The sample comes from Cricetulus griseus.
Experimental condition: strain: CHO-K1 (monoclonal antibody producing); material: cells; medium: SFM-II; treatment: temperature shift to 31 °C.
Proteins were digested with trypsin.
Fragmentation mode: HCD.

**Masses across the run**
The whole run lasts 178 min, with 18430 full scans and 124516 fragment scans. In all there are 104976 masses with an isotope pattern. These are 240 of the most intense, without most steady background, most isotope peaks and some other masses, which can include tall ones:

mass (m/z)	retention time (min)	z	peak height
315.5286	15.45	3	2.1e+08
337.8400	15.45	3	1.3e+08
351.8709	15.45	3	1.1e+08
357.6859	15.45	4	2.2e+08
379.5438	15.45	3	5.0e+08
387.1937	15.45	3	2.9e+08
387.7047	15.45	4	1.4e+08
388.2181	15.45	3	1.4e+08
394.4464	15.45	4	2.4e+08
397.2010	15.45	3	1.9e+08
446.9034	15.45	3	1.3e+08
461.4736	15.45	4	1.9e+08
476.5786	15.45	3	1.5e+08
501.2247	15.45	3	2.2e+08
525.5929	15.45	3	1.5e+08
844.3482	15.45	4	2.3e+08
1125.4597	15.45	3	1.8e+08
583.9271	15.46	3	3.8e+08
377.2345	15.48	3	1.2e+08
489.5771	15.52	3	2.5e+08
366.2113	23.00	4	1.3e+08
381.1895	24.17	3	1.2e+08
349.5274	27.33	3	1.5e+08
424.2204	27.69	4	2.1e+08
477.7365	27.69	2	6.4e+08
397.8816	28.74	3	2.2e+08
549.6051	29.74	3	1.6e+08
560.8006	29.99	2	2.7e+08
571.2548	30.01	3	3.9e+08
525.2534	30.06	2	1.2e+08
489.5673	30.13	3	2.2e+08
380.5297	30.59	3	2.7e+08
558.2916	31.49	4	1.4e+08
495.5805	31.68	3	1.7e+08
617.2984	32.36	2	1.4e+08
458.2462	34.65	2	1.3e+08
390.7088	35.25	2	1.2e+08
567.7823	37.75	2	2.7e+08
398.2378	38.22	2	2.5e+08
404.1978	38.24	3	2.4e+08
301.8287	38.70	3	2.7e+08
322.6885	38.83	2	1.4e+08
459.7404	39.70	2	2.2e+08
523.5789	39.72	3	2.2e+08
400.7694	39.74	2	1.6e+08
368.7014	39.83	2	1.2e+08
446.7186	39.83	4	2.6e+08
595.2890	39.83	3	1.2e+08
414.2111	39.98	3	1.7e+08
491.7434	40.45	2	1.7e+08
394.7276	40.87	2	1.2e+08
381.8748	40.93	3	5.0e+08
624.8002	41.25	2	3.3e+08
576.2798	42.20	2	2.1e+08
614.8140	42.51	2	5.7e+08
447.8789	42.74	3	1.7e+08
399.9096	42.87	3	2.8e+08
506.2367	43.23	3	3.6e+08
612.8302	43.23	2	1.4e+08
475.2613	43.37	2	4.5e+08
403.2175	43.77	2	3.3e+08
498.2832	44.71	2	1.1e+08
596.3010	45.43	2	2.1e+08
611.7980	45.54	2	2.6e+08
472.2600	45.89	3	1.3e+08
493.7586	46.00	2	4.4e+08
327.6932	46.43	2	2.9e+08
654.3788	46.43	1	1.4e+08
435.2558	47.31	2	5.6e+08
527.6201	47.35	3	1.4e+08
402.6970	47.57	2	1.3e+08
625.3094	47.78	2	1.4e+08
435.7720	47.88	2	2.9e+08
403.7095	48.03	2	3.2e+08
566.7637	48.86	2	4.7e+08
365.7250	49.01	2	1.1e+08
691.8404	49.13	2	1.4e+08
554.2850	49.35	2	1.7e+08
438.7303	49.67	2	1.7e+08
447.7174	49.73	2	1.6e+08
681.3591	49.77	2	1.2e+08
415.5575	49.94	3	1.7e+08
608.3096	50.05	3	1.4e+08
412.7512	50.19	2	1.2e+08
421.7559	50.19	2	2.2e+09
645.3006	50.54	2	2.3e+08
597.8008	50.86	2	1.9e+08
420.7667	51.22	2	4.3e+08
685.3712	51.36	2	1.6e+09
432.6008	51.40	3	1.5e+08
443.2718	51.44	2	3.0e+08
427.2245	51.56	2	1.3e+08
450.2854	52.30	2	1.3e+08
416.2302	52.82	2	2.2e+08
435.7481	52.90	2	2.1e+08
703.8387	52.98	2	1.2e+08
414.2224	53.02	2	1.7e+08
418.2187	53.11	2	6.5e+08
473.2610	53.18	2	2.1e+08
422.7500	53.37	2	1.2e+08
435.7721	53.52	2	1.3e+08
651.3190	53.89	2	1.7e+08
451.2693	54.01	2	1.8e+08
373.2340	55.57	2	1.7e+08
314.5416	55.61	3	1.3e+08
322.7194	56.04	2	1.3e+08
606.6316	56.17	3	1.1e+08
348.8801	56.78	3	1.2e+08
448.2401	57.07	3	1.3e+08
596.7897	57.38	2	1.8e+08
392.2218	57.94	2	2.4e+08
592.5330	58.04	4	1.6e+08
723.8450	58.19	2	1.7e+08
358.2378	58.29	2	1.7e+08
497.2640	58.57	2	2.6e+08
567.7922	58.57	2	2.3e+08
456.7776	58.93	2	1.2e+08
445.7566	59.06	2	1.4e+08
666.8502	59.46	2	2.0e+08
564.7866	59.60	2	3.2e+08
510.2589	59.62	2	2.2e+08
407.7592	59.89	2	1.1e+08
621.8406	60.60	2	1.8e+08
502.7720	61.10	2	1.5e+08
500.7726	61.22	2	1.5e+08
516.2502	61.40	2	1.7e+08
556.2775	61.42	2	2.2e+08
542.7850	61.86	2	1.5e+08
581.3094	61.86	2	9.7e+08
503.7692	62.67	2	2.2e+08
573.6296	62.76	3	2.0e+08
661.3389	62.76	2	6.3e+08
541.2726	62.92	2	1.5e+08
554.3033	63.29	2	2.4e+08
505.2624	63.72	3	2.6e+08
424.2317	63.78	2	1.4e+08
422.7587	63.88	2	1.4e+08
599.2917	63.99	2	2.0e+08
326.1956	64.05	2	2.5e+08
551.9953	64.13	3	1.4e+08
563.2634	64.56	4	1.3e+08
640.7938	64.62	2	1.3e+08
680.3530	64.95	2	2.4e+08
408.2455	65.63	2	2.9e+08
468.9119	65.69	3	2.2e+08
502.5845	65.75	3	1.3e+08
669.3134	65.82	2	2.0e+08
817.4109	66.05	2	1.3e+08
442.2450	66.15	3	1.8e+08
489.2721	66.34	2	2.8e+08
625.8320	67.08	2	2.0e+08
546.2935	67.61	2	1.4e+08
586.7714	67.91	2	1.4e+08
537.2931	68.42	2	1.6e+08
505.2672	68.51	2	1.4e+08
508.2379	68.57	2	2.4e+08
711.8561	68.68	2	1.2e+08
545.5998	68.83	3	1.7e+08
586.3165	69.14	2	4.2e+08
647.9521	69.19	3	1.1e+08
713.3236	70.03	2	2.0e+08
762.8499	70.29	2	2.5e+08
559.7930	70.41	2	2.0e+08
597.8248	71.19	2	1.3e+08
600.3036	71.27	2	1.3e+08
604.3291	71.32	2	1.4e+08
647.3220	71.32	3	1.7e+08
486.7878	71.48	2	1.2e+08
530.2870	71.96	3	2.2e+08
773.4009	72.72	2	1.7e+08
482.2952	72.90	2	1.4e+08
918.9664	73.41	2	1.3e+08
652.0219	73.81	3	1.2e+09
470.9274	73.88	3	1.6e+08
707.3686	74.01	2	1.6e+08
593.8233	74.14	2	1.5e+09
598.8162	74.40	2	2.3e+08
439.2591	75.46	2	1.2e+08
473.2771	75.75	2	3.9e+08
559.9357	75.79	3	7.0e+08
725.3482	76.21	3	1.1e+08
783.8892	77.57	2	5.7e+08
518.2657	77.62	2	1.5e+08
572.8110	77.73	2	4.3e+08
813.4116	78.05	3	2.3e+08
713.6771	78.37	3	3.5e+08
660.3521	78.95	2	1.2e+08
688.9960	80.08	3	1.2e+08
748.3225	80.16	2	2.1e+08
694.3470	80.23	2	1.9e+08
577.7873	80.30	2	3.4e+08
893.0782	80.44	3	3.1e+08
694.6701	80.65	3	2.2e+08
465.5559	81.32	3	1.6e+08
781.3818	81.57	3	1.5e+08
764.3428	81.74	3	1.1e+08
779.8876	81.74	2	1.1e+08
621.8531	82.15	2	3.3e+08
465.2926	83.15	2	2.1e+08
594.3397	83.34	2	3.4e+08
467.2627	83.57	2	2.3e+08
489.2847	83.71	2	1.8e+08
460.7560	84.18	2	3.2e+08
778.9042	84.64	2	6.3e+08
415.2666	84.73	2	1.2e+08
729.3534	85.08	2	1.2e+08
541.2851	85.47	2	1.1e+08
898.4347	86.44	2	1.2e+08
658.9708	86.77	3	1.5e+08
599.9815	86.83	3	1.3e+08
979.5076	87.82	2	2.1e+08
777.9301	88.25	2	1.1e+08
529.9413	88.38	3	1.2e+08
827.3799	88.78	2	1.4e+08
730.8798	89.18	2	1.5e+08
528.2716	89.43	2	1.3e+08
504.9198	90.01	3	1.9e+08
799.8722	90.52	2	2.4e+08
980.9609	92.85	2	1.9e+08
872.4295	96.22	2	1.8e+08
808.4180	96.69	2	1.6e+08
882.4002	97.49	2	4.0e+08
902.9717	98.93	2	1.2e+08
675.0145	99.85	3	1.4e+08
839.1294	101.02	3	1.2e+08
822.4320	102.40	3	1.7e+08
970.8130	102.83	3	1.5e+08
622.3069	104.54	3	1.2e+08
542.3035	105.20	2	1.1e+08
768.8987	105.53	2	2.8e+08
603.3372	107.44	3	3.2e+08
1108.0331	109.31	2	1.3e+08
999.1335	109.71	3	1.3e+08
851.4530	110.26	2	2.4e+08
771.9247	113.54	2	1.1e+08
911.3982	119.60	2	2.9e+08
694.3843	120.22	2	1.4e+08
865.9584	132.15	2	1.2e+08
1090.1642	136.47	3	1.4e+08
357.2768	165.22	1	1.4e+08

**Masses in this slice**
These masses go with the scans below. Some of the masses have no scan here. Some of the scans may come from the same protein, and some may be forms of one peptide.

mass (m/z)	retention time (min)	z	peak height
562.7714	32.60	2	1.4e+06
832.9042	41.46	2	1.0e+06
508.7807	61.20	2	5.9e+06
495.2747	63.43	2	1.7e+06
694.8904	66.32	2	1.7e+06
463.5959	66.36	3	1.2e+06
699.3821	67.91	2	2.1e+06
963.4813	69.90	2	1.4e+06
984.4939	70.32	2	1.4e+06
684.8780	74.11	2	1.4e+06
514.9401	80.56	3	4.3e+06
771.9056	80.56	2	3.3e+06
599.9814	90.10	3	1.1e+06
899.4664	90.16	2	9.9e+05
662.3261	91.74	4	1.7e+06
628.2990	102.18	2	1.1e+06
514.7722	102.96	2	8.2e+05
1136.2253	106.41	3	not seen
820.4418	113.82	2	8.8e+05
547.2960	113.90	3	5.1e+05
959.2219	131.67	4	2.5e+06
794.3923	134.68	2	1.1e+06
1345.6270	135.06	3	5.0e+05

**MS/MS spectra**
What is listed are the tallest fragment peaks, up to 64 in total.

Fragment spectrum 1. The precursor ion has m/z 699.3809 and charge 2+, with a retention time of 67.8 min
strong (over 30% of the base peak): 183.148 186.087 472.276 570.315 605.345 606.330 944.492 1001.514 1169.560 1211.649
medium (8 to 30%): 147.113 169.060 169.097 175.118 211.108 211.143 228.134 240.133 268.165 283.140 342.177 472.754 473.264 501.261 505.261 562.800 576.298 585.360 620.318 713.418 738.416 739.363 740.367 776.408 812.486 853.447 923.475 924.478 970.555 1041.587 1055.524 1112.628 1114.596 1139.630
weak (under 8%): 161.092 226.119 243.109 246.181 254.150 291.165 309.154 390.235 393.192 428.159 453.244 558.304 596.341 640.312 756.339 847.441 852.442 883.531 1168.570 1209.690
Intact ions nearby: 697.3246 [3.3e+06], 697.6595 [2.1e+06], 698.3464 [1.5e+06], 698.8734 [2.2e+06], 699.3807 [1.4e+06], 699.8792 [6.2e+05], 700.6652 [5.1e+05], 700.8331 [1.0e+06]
Marked peaks: 147.113 -> y1+ +K; 246.181 -> y2+ +V; 472.276 -> y4+ +PE; 585.360 -> y5+ +I; 713.418 -> y6+ +Q; 812.486 -> y7+ +V; 883.531 -> y8+ +A; 970.555 -> y9+ +S; 1041.587 -> y10+ +A; 1112.628 -> y11+ +A; 1209.690 -> y12+ +P; 605.345 -> y12++; 596.341 -> y12-H2O++; 161.092 -> a2+
Candidate: STPAASAVQIPEVK
Confidence in the match: almost certain
Source protein: Zinc finger RNA-binding protein (Zfr, A0A9J7JD48)
Likely also present: GQPLGPAGVQVSMR (2+), giving 175.118 -> y1+; 186.087 -> b2+; 283.140 -> b3+; 393.192 -> y3+; 453.244 -> b5+; 620.318 -> y5+; 776.408 -> y7+; 847.441 -> y8+; 944.492 -> y9+; 1001.514 -> y10+; 1114.596 -> y11+; 1211.649 -> y12+

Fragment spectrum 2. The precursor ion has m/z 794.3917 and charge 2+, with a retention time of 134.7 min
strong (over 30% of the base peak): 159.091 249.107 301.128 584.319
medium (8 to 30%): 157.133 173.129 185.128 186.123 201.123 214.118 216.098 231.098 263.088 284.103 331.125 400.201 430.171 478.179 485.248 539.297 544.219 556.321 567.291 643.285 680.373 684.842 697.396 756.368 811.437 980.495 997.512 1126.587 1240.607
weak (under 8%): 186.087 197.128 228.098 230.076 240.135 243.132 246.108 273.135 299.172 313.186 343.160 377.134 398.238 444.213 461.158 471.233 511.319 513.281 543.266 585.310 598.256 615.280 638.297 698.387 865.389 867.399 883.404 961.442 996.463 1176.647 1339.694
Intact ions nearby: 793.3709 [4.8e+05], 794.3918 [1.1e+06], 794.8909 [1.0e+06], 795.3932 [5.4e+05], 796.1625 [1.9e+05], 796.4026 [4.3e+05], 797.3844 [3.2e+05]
Marked peaks: 249.107 -> y2+ +TE; 185.128 -> b2+ +AI; 485.248 -> b4+ +WN; 584.319 -> b5+ +V; 697.396 -> b6+ +I; 811.437 -> b7+ +N; 997.512 -> b8+ +W; 1126.587 -> b9+ +E; 1240.607 -> b10+ +N; 1339.694 -> b11+ +V; 231.098 -> y2-H2O+; 444.213 -> y4-H2O+; 567.291 -> b5-NH3+; 680.373 -> b6-NH3+; 980.495 -> b8-NH3+; 157.133 -> a2+; 556.321 -> a5+; 173.129 -> internal VT-CO; 186.123 -> internal NV-CO; 201.123 -> internal VT; 214.118 -> internal NV; 273.135 -> internal WN-CO; 301.128 -> internal WN; 343.160 -> internal ENV; 430.171 -> internal NWE; 513.281 -> internal IWNV; 159.091 -> imm W
Candidate: AIWNVINWENVTE
Confidence in the match: almost certain
Source protein: Superoxide dismutase (Sod2, A0A9J7JGJ2)

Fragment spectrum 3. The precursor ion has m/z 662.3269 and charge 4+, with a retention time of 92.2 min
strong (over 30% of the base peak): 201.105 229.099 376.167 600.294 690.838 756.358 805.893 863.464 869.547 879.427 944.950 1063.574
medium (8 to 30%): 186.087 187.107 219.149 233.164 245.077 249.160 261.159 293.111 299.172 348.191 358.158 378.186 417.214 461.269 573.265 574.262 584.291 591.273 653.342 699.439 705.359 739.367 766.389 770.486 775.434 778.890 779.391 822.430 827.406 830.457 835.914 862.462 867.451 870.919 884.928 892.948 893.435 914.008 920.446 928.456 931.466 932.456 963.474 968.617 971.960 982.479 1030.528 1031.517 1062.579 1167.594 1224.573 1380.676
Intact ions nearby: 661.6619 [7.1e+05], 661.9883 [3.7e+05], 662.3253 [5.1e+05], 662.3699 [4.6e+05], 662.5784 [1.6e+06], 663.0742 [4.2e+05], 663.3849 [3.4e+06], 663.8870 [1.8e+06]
Marked peaks: 931.466 -> y8+; 1030.528 -> y9+ +V; 1167.594 -> y10+ +H; 584.291 -> y10++; 705.359 -> y12++ +EL; 778.890 -> y13++ +F; 835.914 -> y14++ +N; 892.948 -> y15++ +N; 928.456 -> y16++ +A; 971.960 -> y17++ +S; 186.087 -> b2+ +QG; 299.172 -> b3+ +L; 591.273 -> b5+ +YE; 827.406 -> y7-NH3+; 963.474 -> y17-NH3++; 573.265 -> b5-H2O+; 574.262 -> b5-NH3+; 893.435 -> b16-NH3++; 779.391 -> y13++ 13C
Candidate: QGLYELSANNFELHVSQGDHFIK
Confidence in the match: almost certain
Source protein: Thioredoxin domain-containing protein 5 (Txndc5, A0A8C2N4D5)

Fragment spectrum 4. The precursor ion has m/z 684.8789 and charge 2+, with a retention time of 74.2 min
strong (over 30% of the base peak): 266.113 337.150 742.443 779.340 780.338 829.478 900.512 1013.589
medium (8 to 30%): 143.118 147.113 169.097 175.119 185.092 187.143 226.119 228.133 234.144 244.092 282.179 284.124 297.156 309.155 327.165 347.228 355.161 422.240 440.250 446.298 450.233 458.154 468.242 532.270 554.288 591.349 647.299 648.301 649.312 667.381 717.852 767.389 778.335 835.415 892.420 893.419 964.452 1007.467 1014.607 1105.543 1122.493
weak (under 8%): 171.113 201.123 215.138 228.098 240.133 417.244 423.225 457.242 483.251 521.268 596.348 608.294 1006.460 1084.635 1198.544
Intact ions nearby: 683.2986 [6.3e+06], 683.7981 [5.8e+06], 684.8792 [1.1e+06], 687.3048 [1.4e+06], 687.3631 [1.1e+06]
Marked peaks: 147.113 -> y1+ +K; 234.144 -> y2+ +S; 347.228 -> y3+ +L; 446.298 -> y4+ +V; 742.443 -> y7+ +PAQ; 829.478 -> y8+ +S; 900.512 -> y9+ +A; 1013.589 -> y10+ +L; 1084.635 -> y11+ +A; 591.349 -> y12++ +P; 284.124 -> b3+ +EGP; 355.161 -> b4+ +A; 468.242 -> b5+ +L; 266.113 -> b3-H2O+; 337.150 -> b4-H2O+; 450.233 -> b5-H2O+; 521.268 -> b6-H2O+; 327.165 -> a4+; 440.250 -> a5+; 169.097 -> internal PA; 185.092 -> internal SP; 201.123 -> internal LS; 226.119 -> internal GPA; 228.133 -> internal QV; 282.179 -> internal PAL; 297.156 -> internal PAQ
Candidate: EGPALASPAQVLSK at M+1
Confidence in the match: almost certain
Source protein: Triokinase/FMN cyclase (Tkfc, G3II70)

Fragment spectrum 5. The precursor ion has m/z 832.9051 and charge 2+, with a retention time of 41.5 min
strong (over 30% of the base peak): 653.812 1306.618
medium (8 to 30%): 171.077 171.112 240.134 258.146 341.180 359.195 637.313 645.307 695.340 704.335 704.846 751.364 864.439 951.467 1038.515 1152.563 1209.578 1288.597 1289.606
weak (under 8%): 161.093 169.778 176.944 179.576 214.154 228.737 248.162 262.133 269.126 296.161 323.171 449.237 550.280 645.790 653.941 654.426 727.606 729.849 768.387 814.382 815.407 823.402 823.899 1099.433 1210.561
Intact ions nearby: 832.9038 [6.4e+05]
Marked peaks: 248.162 -> y2+ +TK; 449.237 -> y4+ +SN; 550.280 -> y5+ +T; 637.313 -> y6+ +S; 751.364 -> y7+ +N; 864.439 -> y8+ +L; 951.467 -> y9+ +S; 1038.515 -> y10+ +S; 1152.563 -> y11+ +N; 1209.578 -> y12+ +G; 1306.618 -> y13+ +P; 653.812 -> y13++; 704.335 -> y14++ +T; 171.112 -> b2+ +GL; 258.146 -> b3+ +S; 359.195 -> b4+ +T; 1288.597 -> y13-H2O+; 1289.606 -> y13-NH3+; 645.307 -> y13-NH3++; 695.340 -> y14-H2O++; 240.134 -> b3-H2O+; 341.180 -> b4-H2O+; 823.899 -> prec-H2O++; 269.126 -> internal PGN
Candidate: GLSTPGNSSLNSTSNTK
Confidence in the match: almost certain
Source protein: Zinc finger RNA-binding protein (Zfr, A0A9J7JD48)

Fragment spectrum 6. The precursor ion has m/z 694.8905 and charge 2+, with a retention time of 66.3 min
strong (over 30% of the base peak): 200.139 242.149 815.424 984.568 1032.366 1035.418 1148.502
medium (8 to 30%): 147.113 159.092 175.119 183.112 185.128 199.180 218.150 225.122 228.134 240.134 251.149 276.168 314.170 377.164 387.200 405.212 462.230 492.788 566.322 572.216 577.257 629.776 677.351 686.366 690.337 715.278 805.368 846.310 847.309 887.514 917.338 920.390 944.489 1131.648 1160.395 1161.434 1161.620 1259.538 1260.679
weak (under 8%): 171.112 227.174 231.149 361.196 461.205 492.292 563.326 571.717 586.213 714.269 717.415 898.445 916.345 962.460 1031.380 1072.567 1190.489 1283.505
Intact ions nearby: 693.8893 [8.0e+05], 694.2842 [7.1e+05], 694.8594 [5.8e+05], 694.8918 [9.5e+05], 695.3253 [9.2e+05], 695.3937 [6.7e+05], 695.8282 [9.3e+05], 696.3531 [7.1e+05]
Marked peaks: 147.113 -> y1+ +K; 218.150 -> y2+ +A; 717.415 -> y7+; 887.514 -> y9+ +GL; 984.568 -> y10+ +P; 492.788 -> y10++; 1131.648 -> y11+ +F; 566.322 -> y11++; 1260.679 -> y12+ +E; 405.212 -> b3+ +KEF; 1072.567 -> b10+; 200.139 -> y2-H2O+; 240.134 -> b2-H2O+; 387.200 -> b3-H2O+; 314.170 -> internal LAE
Candidate: KEFPGLAEVTVAK
Confidence in the match: almost certain
Source protein: Thioredoxin domain-containing protein 5 (Txndc5, A0A8C2N4D5)
Likely also present: LQLDDDIDGETR (2+), giving 175.119 -> y1+; 242.149 -> b2+; 276.168 -> y2+; 462.230 -> y4+; 577.257 -> y5+; 690.337 -> y6+; 805.368 -> y7+; 920.390 -> y8+; 1035.418 -> y9+; 1148.502 -> y10+

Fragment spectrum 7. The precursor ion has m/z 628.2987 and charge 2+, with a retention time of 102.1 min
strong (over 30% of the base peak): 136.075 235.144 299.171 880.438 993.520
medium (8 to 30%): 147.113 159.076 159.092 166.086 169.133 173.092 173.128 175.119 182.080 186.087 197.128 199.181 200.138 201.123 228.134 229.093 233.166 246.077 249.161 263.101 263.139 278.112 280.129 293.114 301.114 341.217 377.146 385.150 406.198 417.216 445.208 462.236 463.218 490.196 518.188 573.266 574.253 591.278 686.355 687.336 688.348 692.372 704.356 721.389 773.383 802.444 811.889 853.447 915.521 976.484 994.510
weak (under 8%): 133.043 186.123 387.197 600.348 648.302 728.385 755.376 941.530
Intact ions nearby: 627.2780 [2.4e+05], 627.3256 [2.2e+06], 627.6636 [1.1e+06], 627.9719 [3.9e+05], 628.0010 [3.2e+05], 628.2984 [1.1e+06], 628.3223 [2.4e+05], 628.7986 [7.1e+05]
Relative to scan 3, the neutral mass is about 1390.70 Da lighter. Recurring here: that scan's b2+, b3+ and b5+.
Marked peaks: 166.086 -> y1+ +F; 280.129 -> y2+ +N; 186.087 -> b2+ +QG; 299.171 -> b3+ +L; 462.236 -> b4+ +Y; 591.278 -> b5+ +E; 704.356 -> b6+ +L; 976.484 -> b9+ +SAN; 263.101 -> y2-NH3+; 377.146 -> y3-NH3+; 648.302 -> y6-NH3+; 445.208 -> b4-NH3+; 573.266 -> b5-H2O+; 574.253 -> b5-NH3+; 686.355 -> b6-H2O+; 687.336 -> b6-NH3+; 773.383 -> b7-H2O+; 406.198 -> internal LYE; 463.218 -> internal GLYE; 136.075 -> imm Y
Candidate: QGLYELSANNF
Confidence in the match: almost certain
Source protein: Thioredoxin domain-containing protein 5 (Txndc5, A0A8C2N4D5)

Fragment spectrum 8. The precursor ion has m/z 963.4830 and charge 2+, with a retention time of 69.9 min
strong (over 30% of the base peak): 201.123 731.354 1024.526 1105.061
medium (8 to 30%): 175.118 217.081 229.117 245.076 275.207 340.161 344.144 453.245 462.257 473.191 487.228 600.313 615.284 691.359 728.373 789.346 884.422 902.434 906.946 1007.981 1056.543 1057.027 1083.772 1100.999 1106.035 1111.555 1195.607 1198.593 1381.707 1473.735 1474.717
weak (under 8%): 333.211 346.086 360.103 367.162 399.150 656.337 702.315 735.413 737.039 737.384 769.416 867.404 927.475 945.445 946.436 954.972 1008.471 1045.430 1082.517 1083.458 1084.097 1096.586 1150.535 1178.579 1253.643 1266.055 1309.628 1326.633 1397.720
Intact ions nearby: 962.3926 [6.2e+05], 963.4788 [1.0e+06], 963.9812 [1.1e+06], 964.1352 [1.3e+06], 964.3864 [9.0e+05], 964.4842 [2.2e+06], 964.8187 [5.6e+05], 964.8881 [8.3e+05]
Marked peaks: 333.211 -> y3+ +SVK; 462.257 -> y4+ +E; 731.354 -> y7+ +PGD; 927.475 -> y9+ +PV; 1024.526 -> y10+ +P; 1111.555 -> y11+ +S; 1198.593 -> y12+ +S; 1326.633 -> y13+ +Q; 1473.735 -> y14+ +F; 906.946 -> y17++ +PNQ; 453.245 -> b4+; 600.313 -> b5+ +F; 728.373 -> b6+ +Q; 902.434 -> b8+ +SS; 1195.607 -> b11+ +PPV; 1309.628 -> y13-NH3+; 884.422 -> b8-H2O+; 1178.579 -> b11-NH3+; 954.972 -> prec-NH3++; 340.161 -> internal PNQ; 399.150 -> internal PGDE; 487.228 -> internal PNQF; 615.284 -> internal PNQFQ; 702.315 -> internal PNQFQS
Candidate: IPNQFQSSPPVPGDESVK
Confidence in the match: almost certain
Source protein: Heme-binding protein 1 (Hebp1, G3HB42)
Likely also present: DLDEMDDDEDEDDVGEHEDDHPGMEVVLHEDKK (4+), giving 229.117 -> b2+; 275.207 -> y2+; 344.144 -> b3+; 656.337 -> y5+; 769.416 -> y6+; 1381.707 -> y12+

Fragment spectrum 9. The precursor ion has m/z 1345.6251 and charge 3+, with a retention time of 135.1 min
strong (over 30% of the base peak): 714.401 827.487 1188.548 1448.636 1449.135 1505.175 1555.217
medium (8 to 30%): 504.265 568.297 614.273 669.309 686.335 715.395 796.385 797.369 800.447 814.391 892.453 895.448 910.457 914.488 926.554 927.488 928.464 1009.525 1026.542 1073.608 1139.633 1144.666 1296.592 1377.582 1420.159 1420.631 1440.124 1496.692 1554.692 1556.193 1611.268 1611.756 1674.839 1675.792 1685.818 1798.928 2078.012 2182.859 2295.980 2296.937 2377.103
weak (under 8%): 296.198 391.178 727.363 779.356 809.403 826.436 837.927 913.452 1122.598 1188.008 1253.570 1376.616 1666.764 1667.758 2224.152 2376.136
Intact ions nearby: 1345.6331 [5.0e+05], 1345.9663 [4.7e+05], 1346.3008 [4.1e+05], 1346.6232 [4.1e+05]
Marked peaks: 391.178 -> y3+ +EDK; 504.265 -> y4+ +L; 714.401 -> y6+ +PL; 827.487 -> y7+ +L; 926.554 -> y8+ +V; 1073.608 -> y9+ +F; 1144.666 -> y10+ +A; 1674.839 -> y14+; 837.927 -> y14++; 2376.136 -> y20+; 1188.548 -> y20++; 1296.592 -> y22++ +SE; 1376.616 -> y23++ +C[Carbamidomethyl]; 1448.636 -> y25++ +GS; 1505.175 -> y26++ +I; 1554.692 -> y27++ +V; 1611.268 -> y28++ +L; 686.335 -> b6+; 814.391 -> b7+ +Q; 927.488 -> b8+ +L; 1026.542 -> b9+ +V; 1139.633 -> b10+ +I; 1440.124 -> y25-NH3++; 1496.692 -> y26-NH3++; 1666.764 -> y29-NH3++; 296.198 -> b3-H2O+; 669.309 -> b6-NH3+; 796.385 -> b7-H2O+; 797.369 -> b7-NH3+; 910.457 -> b8-NH3+; 1009.525 -> b9-NH3+; 1122.598 -> b10-NH3+; 568.297 -> internal PLLED; 1449.135 -> y25++ 13C; 1611.756 -> y28++ 13C
Candidate: ISIENEQLVIGSC[Carbamidomethyl]SEPSDSWEHDYDAFVLPLLEDK
Confidence in the match: highly likely
Source protein: Twinfilin-1 (Twf1, A0A3L7IAN7)

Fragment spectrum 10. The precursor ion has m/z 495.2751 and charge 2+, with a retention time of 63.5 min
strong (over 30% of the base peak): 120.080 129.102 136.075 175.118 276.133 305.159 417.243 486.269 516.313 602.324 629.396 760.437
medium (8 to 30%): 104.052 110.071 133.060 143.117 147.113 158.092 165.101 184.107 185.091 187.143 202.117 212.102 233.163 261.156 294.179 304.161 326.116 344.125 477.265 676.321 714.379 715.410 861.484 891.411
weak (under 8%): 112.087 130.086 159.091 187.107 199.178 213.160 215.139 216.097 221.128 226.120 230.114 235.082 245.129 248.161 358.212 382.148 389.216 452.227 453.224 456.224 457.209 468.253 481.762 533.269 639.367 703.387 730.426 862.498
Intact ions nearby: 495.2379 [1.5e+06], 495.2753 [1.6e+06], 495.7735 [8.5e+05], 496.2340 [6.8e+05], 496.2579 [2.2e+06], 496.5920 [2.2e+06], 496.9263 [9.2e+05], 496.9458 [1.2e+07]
Marked peaks: 175.118 -> y1+ +R; 304.161 -> y2+ +E; 417.243 -> y3+ +L; 516.313 -> y4+ +V; 629.396 -> y5+ +L; 760.437 -> y6+ +M; 861.484 -> y7+ +T; 230.114 -> b2+ +QT; 158.092 -> y1-NH3+; 212.102 -> b2-H2O+; 344.125 -> b3-NH3+; 456.224 -> b4-H2O+; 457.209 -> b4-NH3+; 202.117 -> a2+; 486.269 -> prec-H2O++; 213.160 -> internal LV; 245.129 -> internal ML; 104.052 -> imm M; 112.087 -> imm R-NH3
Candidate: QTMLVLER
Confidence in the match: almost certain
Source protein: Triokinase/FMN cyclase (Tkfc, G3II70)

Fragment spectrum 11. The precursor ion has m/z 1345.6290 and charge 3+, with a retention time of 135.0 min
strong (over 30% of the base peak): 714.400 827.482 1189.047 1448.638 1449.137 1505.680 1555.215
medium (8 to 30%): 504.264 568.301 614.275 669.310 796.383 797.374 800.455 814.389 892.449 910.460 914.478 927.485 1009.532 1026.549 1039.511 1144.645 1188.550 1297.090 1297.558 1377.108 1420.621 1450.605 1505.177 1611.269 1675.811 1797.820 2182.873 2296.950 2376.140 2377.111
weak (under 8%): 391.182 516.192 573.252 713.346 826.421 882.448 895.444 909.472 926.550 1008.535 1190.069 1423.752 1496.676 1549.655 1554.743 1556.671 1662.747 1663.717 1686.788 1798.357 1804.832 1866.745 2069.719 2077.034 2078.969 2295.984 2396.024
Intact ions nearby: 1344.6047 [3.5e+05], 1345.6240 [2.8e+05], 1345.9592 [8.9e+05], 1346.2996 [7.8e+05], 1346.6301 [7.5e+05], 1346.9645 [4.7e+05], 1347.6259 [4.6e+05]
The same precursor as scan 9 and at about the same time. Shared peaks include that scan's y7+, y8+, y10+, y20+, y20++, y25++, y26++ and y28++.
Marked peaks: 391.182 -> y3+ +EDK; 504.264 -> y4+ +L; 714.400 -> y6+ +PL; 827.482 -> y7+ +L; 926.550 -> y8+ +V; 1144.645 -> y10+ +AF; 2376.140 -> y20+; 1188.550 -> y20++; 1448.638 -> y25++; 1505.177 -> y26++ +I; 1611.269 -> y28++ +LV; 814.389 -> b7+; 927.485 -> b8+ +L; 1026.549 -> b9+ +V; 1496.676 -> y26-NH3++; 669.310 -> b6-NH3+; 796.383 -> b7-H2O+; 797.374 -> b7-NH3+; 909.472 -> b8-H2O+; 910.460 -> b8-NH3+; 1008.535 -> b9-H2O+; 1009.532 -> b9-NH3+; 1189.047 -> y20++ 13C; 1449.137 -> y25++ 13C; 1505.680 -> y26++ 13C
Candidate: ISIENEQLVIGSC[Carbamidomethyl]SEPSDSWEHDYDAFVLPLLEDK
Confidence in the match: highly likely
Source protein: Twinfilin-1 (Twf1, A0A3L7IAN7)

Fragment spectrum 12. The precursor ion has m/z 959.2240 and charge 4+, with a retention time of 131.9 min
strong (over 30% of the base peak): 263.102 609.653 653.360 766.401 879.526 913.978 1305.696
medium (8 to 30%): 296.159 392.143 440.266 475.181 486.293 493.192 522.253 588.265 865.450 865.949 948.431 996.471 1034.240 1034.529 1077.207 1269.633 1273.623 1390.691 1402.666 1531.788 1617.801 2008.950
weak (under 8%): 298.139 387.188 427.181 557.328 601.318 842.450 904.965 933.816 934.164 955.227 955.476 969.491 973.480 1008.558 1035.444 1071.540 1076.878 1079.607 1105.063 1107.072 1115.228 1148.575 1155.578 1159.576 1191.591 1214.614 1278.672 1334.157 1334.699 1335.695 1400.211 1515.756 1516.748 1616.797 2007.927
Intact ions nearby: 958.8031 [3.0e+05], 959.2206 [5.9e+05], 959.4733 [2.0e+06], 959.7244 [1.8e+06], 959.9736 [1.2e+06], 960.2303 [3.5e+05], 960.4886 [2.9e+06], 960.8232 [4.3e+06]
Marked peaks: 486.293 -> y4+; 557.328 -> y5+ +A; 879.526 -> y8+ +PPK; 440.266 -> y8++; 1008.558 -> y9+ +E; 1079.607 -> y10+ +A; 1305.696 -> y12+ +PE; 653.360 -> y12++; 1531.788 -> y14+ +PE; 766.401 -> y14++; 865.450 -> y16++ +PT; 913.978 -> y17++ +P; 609.653 -> y17+++; 1107.072 -> y20++ +KEE; 1334.699 -> y24++; 1400.211 -> y25++ +M; 933.816 -> y25+++; 1076.878 -> y28+++ +ENW; 263.102 -> b2+ +DF; 392.143 -> b3+ +E; 493.192 -> b4+ +T; 1035.444 -> b8+; 2007.927 -> b16+; 904.965 -> y17-H2O++; 969.491 -> y18-H2O++; 1269.633 -> y23-NH3++; 475.181 -> b4-H2O+; 588.265 -> b5-H2O+; 296.159 -> internal PPT; 298.139 -> internal PEA; 387.188 -> internal KEE; 427.181 -> internal EPEA; 522.253 -> internal PPTPE; 865.949 -> y16++ 13C; 1077.207 -> y28+++ 13C
Candidate: DFETLENWMLQTLKEEPPTPEPEAEPPKAPELK
Confidence in the match: almost certain
Source protein: Thioredoxin domain-containing protein 5 (Txndc5, A0A8C2N4D5)

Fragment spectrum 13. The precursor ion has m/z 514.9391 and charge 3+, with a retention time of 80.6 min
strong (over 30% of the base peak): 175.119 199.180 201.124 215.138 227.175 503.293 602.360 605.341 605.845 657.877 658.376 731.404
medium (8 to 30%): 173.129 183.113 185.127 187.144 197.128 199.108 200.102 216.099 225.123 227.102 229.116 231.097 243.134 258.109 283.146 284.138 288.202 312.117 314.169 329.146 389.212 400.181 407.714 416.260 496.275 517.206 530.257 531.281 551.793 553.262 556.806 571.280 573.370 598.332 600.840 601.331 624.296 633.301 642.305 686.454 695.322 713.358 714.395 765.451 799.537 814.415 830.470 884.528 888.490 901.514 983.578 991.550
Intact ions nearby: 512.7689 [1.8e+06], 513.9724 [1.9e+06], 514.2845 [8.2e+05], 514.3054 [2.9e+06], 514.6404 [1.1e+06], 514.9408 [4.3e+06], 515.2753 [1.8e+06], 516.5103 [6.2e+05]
Marked peaks: 175.119 -> y1+ +R; 288.202 -> y2+ +L; 416.260 -> y3+ +Q; 503.293 -> y4+ +S; 602.360 -> y5+ +V; 731.404 -> y6+ +E; 830.470 -> y7+ +V; 901.514 -> y8+ +A; 243.134 -> b2+ +EI; 314.169 -> b3+ +A; 571.280 -> b5+ +QE; 642.305 -> b6+ +A; 713.358 -> b7+ +A; 225.123 -> b2-H2O+; 553.262 -> b5-H2O+; 624.296 -> b6-H2O+; 695.322 -> b7-H2O+; 215.138 -> a2+; 329.146 -> internal AQE; 400.181 -> internal AQEA
Candidate: EIAQEAAVEVSQLR
Confidence in the match: almost certain
Source protein: Cytochrome b-c1 complex subunit Rieske, mitochondrial (LOC100759002, A0A8C2LKR8)

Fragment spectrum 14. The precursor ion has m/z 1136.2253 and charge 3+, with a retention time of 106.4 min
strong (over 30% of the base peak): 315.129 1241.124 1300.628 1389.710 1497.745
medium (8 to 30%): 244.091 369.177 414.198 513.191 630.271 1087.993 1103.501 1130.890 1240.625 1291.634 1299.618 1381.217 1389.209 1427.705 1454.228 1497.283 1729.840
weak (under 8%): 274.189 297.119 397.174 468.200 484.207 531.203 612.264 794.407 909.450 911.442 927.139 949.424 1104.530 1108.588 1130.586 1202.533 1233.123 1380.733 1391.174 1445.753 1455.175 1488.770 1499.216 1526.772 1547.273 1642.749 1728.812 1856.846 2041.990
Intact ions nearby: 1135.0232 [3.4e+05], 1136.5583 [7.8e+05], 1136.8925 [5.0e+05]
Marked peaks: 274.189 -> y2+ +VR; 794.407 -> y6+; 1103.501 -> y9+ +GHD; 1299.618 -> y11+ +PV; 1427.705 -> y12+ +Q; 1526.772 -> y13+ +V; 1728.812 -> y15+ +SD; 1856.846 -> y16+ +Q; 1240.625 -> y23++; 1389.209 -> y26++ +PVT; 244.091 -> b2+ +QD; 315.129 -> b3+ +A; 414.198 -> b4+ +V; 630.271 -> b6+ +SE; 1104.530 -> y20-NH3++; 297.119 -> b3-H2O+; 397.174 -> b4-NH3+; 484.207 -> b5-NH3+; 612.264 -> b6-H2O+; 1241.124 -> b25-NH3++; 1300.628 -> y11+ 13C
Candidate: QDAVSEPVTPASLAALQSDVQPVGHDYVEEVR
Confidence in the match: highly likely
Source protein: Zinc finger RNA-binding protein (Zfr, A0A9J7JD48)

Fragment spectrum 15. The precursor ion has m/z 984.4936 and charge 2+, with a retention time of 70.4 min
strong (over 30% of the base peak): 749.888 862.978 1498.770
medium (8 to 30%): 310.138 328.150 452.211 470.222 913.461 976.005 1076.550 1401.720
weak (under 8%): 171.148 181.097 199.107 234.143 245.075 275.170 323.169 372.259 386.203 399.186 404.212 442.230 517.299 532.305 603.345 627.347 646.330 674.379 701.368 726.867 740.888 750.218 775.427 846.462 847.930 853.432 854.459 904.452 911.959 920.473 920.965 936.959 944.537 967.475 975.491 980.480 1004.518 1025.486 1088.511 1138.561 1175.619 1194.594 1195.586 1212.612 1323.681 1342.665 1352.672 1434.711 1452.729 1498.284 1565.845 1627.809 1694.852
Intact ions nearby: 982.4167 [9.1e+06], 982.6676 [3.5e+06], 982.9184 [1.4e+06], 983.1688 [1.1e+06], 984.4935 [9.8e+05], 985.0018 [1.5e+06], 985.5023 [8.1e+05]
Marked peaks: 234.143 -> y2+ +SK; 532.305 -> y6+; 603.345 -> y7+ +A; 674.379 -> y8+ +A; 775.427 -> y9+ +T; 846.462 -> y10+ +A; 1076.550 -> y12+ +TE; 1175.619 -> y13+ +V; 1401.720 -> y15+ +PE; 701.368 -> y15++; 1498.770 -> y16+ +P; 749.888 -> y16++; 1627.809 -> y17+ +E; 913.461 -> y19++ +PT; 470.222 -> b5+; 740.888 -> y16-H2O++; 904.452 -> y19-H2O++; 323.169 -> b4-H2O+; 452.211 -> b5-H2O+; 442.230 -> a5+; 975.491 -> prec-H2O++; 181.097 -> internal PT-H2O; 199.107 -> internal PT; 310.138 -> internal PTE-H2O; 328.150 -> internal PTE; 399.186 -> internal APTE
Candidate: AAPTEPPEVTEATAAGGIASK
Confidence in the match: almost certain
Source protein: Triokinase/FMN cyclase (Tkfc, G3II70)
Likely also present: EDLRLPEGDLGKEIEQK (2+), giving 245.075 -> b2+; 275.170 -> y2+; 404.212 -> y3+; 517.299 -> y4+; 627.347 -> b5+; 853.432 -> b7+; 944.537 -> y8+; 1025.486 -> b9+; 1138.561 -> b10+; 1195.586 -> b11+; 1323.681 -> b12+; 1452.729 -> b13+; 1694.852 -> b15+

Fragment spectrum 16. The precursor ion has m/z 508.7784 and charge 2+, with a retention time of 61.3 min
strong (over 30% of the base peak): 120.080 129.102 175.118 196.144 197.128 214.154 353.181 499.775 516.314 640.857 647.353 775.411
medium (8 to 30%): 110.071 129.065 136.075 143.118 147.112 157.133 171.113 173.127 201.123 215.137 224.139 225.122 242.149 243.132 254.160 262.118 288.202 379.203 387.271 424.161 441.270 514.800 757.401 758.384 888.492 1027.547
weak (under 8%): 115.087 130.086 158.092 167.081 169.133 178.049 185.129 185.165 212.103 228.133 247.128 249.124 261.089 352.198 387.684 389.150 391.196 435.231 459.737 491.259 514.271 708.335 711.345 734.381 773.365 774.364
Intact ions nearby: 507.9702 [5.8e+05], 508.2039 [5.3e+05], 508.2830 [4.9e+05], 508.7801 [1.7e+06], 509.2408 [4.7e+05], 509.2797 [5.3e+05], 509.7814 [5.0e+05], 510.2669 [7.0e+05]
Marked peaks: 175.118 -> y1+ +R; 288.202 -> y2+ +I; 387.271 -> y3+ +V; 516.314 -> y4+ +E; 647.353 -> y5+ +M; 775.411 -> y6+ +Q; 888.492 -> y7+ +L; 242.149 -> b2+ +QL; 158.092 -> y1-NH3+; 757.401 -> y6-H2O+; 758.384 -> y6-NH3+; 379.203 -> y6-H2O++; 224.139 -> b2-H2O+; 225.122 -> b2-NH3+; 352.198 -> b3-H2O+; 353.181 -> b3-NH3+; 711.345 -> b6-H2O+; 214.154 -> a2+; 499.775 -> prec-H2O++; 261.089 -> internal ME; 389.150 -> internal QME
Candidate: QLQMEVIR
Confidence in the match: almost certain
Source protein: Twinfilin-1 (Twf1, A0A3L7IAN7)

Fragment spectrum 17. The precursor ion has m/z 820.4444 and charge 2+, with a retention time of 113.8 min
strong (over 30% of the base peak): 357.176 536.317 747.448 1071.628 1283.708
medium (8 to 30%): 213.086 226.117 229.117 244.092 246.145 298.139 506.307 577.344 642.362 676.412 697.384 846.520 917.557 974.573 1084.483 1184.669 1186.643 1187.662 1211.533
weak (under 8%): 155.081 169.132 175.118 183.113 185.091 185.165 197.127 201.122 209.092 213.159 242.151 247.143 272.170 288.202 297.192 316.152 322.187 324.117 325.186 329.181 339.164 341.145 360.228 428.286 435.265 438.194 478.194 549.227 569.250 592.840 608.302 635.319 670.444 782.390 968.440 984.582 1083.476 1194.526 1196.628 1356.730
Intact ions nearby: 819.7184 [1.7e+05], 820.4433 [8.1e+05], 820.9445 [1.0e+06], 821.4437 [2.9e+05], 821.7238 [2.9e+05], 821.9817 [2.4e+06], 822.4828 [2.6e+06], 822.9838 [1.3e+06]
Marked peaks: 175.118 -> y1+ +R; 322.187 -> y2+ +F; 435.265 -> y3+ +I; 506.307 -> y4+ +A; 577.344 -> y5+ +A; 676.412 -> y6+ +V; 747.448 -> y7+ +A; 846.520 -> y8+ +V; 917.557 -> y9+ +A; 974.573 -> y10+ +G; 1071.628 -> y11+ +P; 536.317 -> y11++; 1283.708 -> y13+ +PD; 642.362 -> y13++; 229.117 -> b2+ +LD; 357.176 -> b3+ +Q; 569.250 -> b5+ +PD; 697.384 -> y14-H2O++; 339.164 -> b3-H2O+; 201.122 -> a2+; 329.181 -> a3+; 155.081 -> internal PG; 185.091 -> internal PD-CO; 213.086 -> internal PD; 226.117 -> internal QP; 242.151 -> internal AVA; 244.092 -> internal DQ; 325.186 -> internal PGAV; 341.145 -> internal DQP; 438.194 -> internal QPDP
Candidate: LDQPDPGAVAVAAIFR
Confidence in the match: almost certain
Source protein: Triokinase/FMN cyclase (Tkfc, G3II70)

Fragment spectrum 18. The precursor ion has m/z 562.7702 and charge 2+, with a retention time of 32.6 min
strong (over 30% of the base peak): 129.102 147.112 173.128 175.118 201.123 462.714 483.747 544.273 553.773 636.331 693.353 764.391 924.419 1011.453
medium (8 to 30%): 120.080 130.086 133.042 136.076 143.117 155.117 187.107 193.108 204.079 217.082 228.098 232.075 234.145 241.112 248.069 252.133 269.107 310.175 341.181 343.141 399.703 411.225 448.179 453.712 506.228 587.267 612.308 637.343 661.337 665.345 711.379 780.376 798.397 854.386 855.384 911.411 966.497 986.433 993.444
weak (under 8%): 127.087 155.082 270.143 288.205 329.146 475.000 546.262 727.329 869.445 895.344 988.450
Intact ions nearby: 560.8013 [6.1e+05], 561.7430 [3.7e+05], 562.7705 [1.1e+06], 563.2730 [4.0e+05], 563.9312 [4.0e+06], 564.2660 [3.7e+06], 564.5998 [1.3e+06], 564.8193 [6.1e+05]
Marked peaks: 147.112 -> y1+ +K; 310.175 -> y2+ +Y; 411.225 -> y3+ +T; 636.331 -> y5+ +PQ; 693.353 -> y6+ +G; 764.391 -> y7+ +A; 924.419 -> y8+ +C[Carbamidomethyl]; 462.714 -> y8++; 1011.453 -> y9+ +S; 506.228 -> y9++; 201.123 -> b2+ +IS; 129.102 -> y1-H2O+; 130.086 -> y1-NH3+; 453.712 -> y8-H2O++; 993.444 -> y9-H2O+; 343.141 -> b3-H2O+; 173.128 -> a2+; 127.087 -> internal GP-CO; 155.082 -> internal GP; 204.079 -> internal C[Carbamidomethyl]A-CO; 232.075 -> internal C[Carbamidomethyl]A; 248.069 -> internal SC[Carbamidomethyl]; 133.042 -> imm C(cam); 136.076 -> imm Y
Candidate: ISC[Carbamidomethyl]AGPQTYK
Confidence in the match: almost certain
Source protein: Zinc finger RNA-binding protein (Zfr, A0A9J7JD48)

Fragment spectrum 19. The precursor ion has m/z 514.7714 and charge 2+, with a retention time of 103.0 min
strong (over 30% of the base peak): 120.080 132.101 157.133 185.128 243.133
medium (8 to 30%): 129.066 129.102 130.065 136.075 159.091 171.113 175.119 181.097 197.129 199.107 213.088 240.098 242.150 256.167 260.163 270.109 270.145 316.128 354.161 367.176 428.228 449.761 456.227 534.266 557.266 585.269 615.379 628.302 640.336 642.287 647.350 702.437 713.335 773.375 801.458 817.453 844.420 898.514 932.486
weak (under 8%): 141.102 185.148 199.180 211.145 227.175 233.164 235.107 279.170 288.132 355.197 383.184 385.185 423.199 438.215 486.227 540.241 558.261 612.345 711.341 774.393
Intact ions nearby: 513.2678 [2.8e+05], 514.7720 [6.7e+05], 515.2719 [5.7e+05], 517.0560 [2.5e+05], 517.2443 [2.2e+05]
Marked peaks: 132.101 -> y1+ +L; 260.163 -> y2+ +Q; 773.375 -> y6+; 844.420 -> y7+ +A; 185.128 -> b2+ +AL; 256.167 -> b3+ +A; 640.336 -> b6+ +PTW; 242.150 -> y2-H2O+; 243.133 -> y2-NH3+; 557.266 -> y4-H2O+; 558.261 -> y4-NH3+; 157.133 -> a2+; 612.345 -> a6+; 270.145 -> internal APT; 367.176 -> internal PTW-H2O; 385.185 -> internal PTW; 456.227 -> internal APTW; 642.287 -> internal PTWEQ; 159.091 -> imm W
Candidate: ALAPTWEQL
Confidence in the match: highly likely
Source protein: Thioredoxin domain-containing protein 5 (Txndc5, A0A8C2N4D5)

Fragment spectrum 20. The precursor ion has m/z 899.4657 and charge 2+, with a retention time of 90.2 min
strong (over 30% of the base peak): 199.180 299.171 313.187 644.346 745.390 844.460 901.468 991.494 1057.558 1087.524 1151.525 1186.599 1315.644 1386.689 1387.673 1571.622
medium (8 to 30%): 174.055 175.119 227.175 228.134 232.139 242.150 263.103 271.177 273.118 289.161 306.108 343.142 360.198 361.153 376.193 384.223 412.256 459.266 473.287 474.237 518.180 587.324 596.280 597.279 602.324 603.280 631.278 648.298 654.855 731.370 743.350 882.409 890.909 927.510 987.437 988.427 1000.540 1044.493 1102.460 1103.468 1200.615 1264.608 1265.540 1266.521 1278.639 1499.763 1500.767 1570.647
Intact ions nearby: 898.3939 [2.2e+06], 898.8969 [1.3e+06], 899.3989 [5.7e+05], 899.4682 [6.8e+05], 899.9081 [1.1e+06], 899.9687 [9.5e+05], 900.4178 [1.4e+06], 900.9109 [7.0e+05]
Marked peaks: 175.119 -> y1+ +R; 289.161 -> y2+ +N; 360.198 -> y3+ +A; 473.287 -> y4+ +I; 602.324 -> y5+ +E; 731.370 -> y6+ +E; 844.460 -> y7+ +L; 901.468 -> y8+ +G; 1000.540 -> y9+ +V; 1057.558 -> y10+ +G; 1186.599 -> y11+ +E; 1315.644 -> y12+ +E; 1386.689 -> y13+ +A; 1499.763 -> y14+ +L; 228.134 -> b3+ +VAG; 299.171 -> b4+ +A; 412.256 -> b5+ +L; 271.177 -> a4+; 242.150 -> internal GAL; 313.187 -> internal AGAL; 1500.767 -> y14+ 13C
Candidate: VAGALAEEGVGLEEIANR
Confidence in the match: almost certain
Source protein: Triokinase/FMN cyclase (Tkfc, G3II70)

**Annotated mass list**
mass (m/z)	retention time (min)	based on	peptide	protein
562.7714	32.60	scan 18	ISC[Carbamidomethyl]AGPQTYK	Zfr
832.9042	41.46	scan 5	GLSTPGNSSLNSTSNTK	Zfr
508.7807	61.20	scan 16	QLQMEVIR	Twf1
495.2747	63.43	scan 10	QTMLVLER	Tkfc
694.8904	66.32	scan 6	KEFPGLAEVTVAK	Txndc5
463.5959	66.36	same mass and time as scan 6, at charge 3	KEFPGLAEVTVAK	Txndc5
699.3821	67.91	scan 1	STPAASAVQIPEVK	Zfr
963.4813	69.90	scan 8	IPNQFQSSPPVPGDESVK	Hebp1
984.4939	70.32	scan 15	AAPTEPPEVTEATAAGGIASK	Tkfc
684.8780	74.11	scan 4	EGPALASPAQVLSK at M+1	Tkfc
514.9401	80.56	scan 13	EIAQEAAVEVSQLR	Cytochrome b-c1 complex subunit Rieske, mitochondrial (A0A8C2LKR8)
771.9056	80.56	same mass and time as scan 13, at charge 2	EIAQEAAVEVSQLR	Cytochrome b-c1 complex subunit Rieske, mitochondrial (A0A8C2LKR8)
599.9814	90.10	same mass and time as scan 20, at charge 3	VAGALAEEGVGLEEIANR	Tkfc
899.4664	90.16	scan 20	VAGALAEEGVGLEEIANR	Tkfc
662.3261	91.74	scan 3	QGLYELSANNFELHVSQGDHFIK	Txndc5
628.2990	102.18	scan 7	QGLYELSANNF	Txndc5
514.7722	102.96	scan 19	ALAPTWEQL	Txndc5
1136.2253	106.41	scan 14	QDAVSEPVTPASLAALQSDVQPVGHDYVEEVR	Zfr
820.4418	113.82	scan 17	LDQPDPGAVAVAAIFR	Tkfc
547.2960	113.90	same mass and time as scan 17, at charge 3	LDQPDPGAVAVAAIFR	Tkfc
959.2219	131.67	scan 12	DFETLENWMLQTLKEEPPTPEPEAEPPKAPELK	Txndc5
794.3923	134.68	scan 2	AIWNVINWENVTE	Sod2
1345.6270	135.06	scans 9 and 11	ISIENEQLVIGSC[Carbamidomethyl]SEPSDSWEHDYDAFVLPLLEDK	Twf1

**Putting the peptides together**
- Scans 1, 5, 14 and 18: 4 peptides of Zinc finger RNA-binding protein (Zfr, A0A9J7JD48). These scans cover residues 346-355, 476-492 and 536-581 of its 1082 residues.
- Scans 3, 6, 7, 12 and 19: 5 peptides of Thioredoxin domain-containing protein 5 (Txndc5, A0A8C2N4D5). These scans cover residues 142-197, 208-216 and 351-363 of its 417 residues.
- Scans 4, 10, 15, 17 and 20: 5 peptides of Triokinase/FMN cyclase (Tkfc, G3II70). These scans cover residues 163-180, 352-380, 421-434 and 552-567 of its 578 residues.
- Scans 9, 11 and 16: 2 peptides of Twinfilin-1 (Twf1, A0A3L7IAN7). These scans cover residues 30-64 and 286-293 of its 350 residues.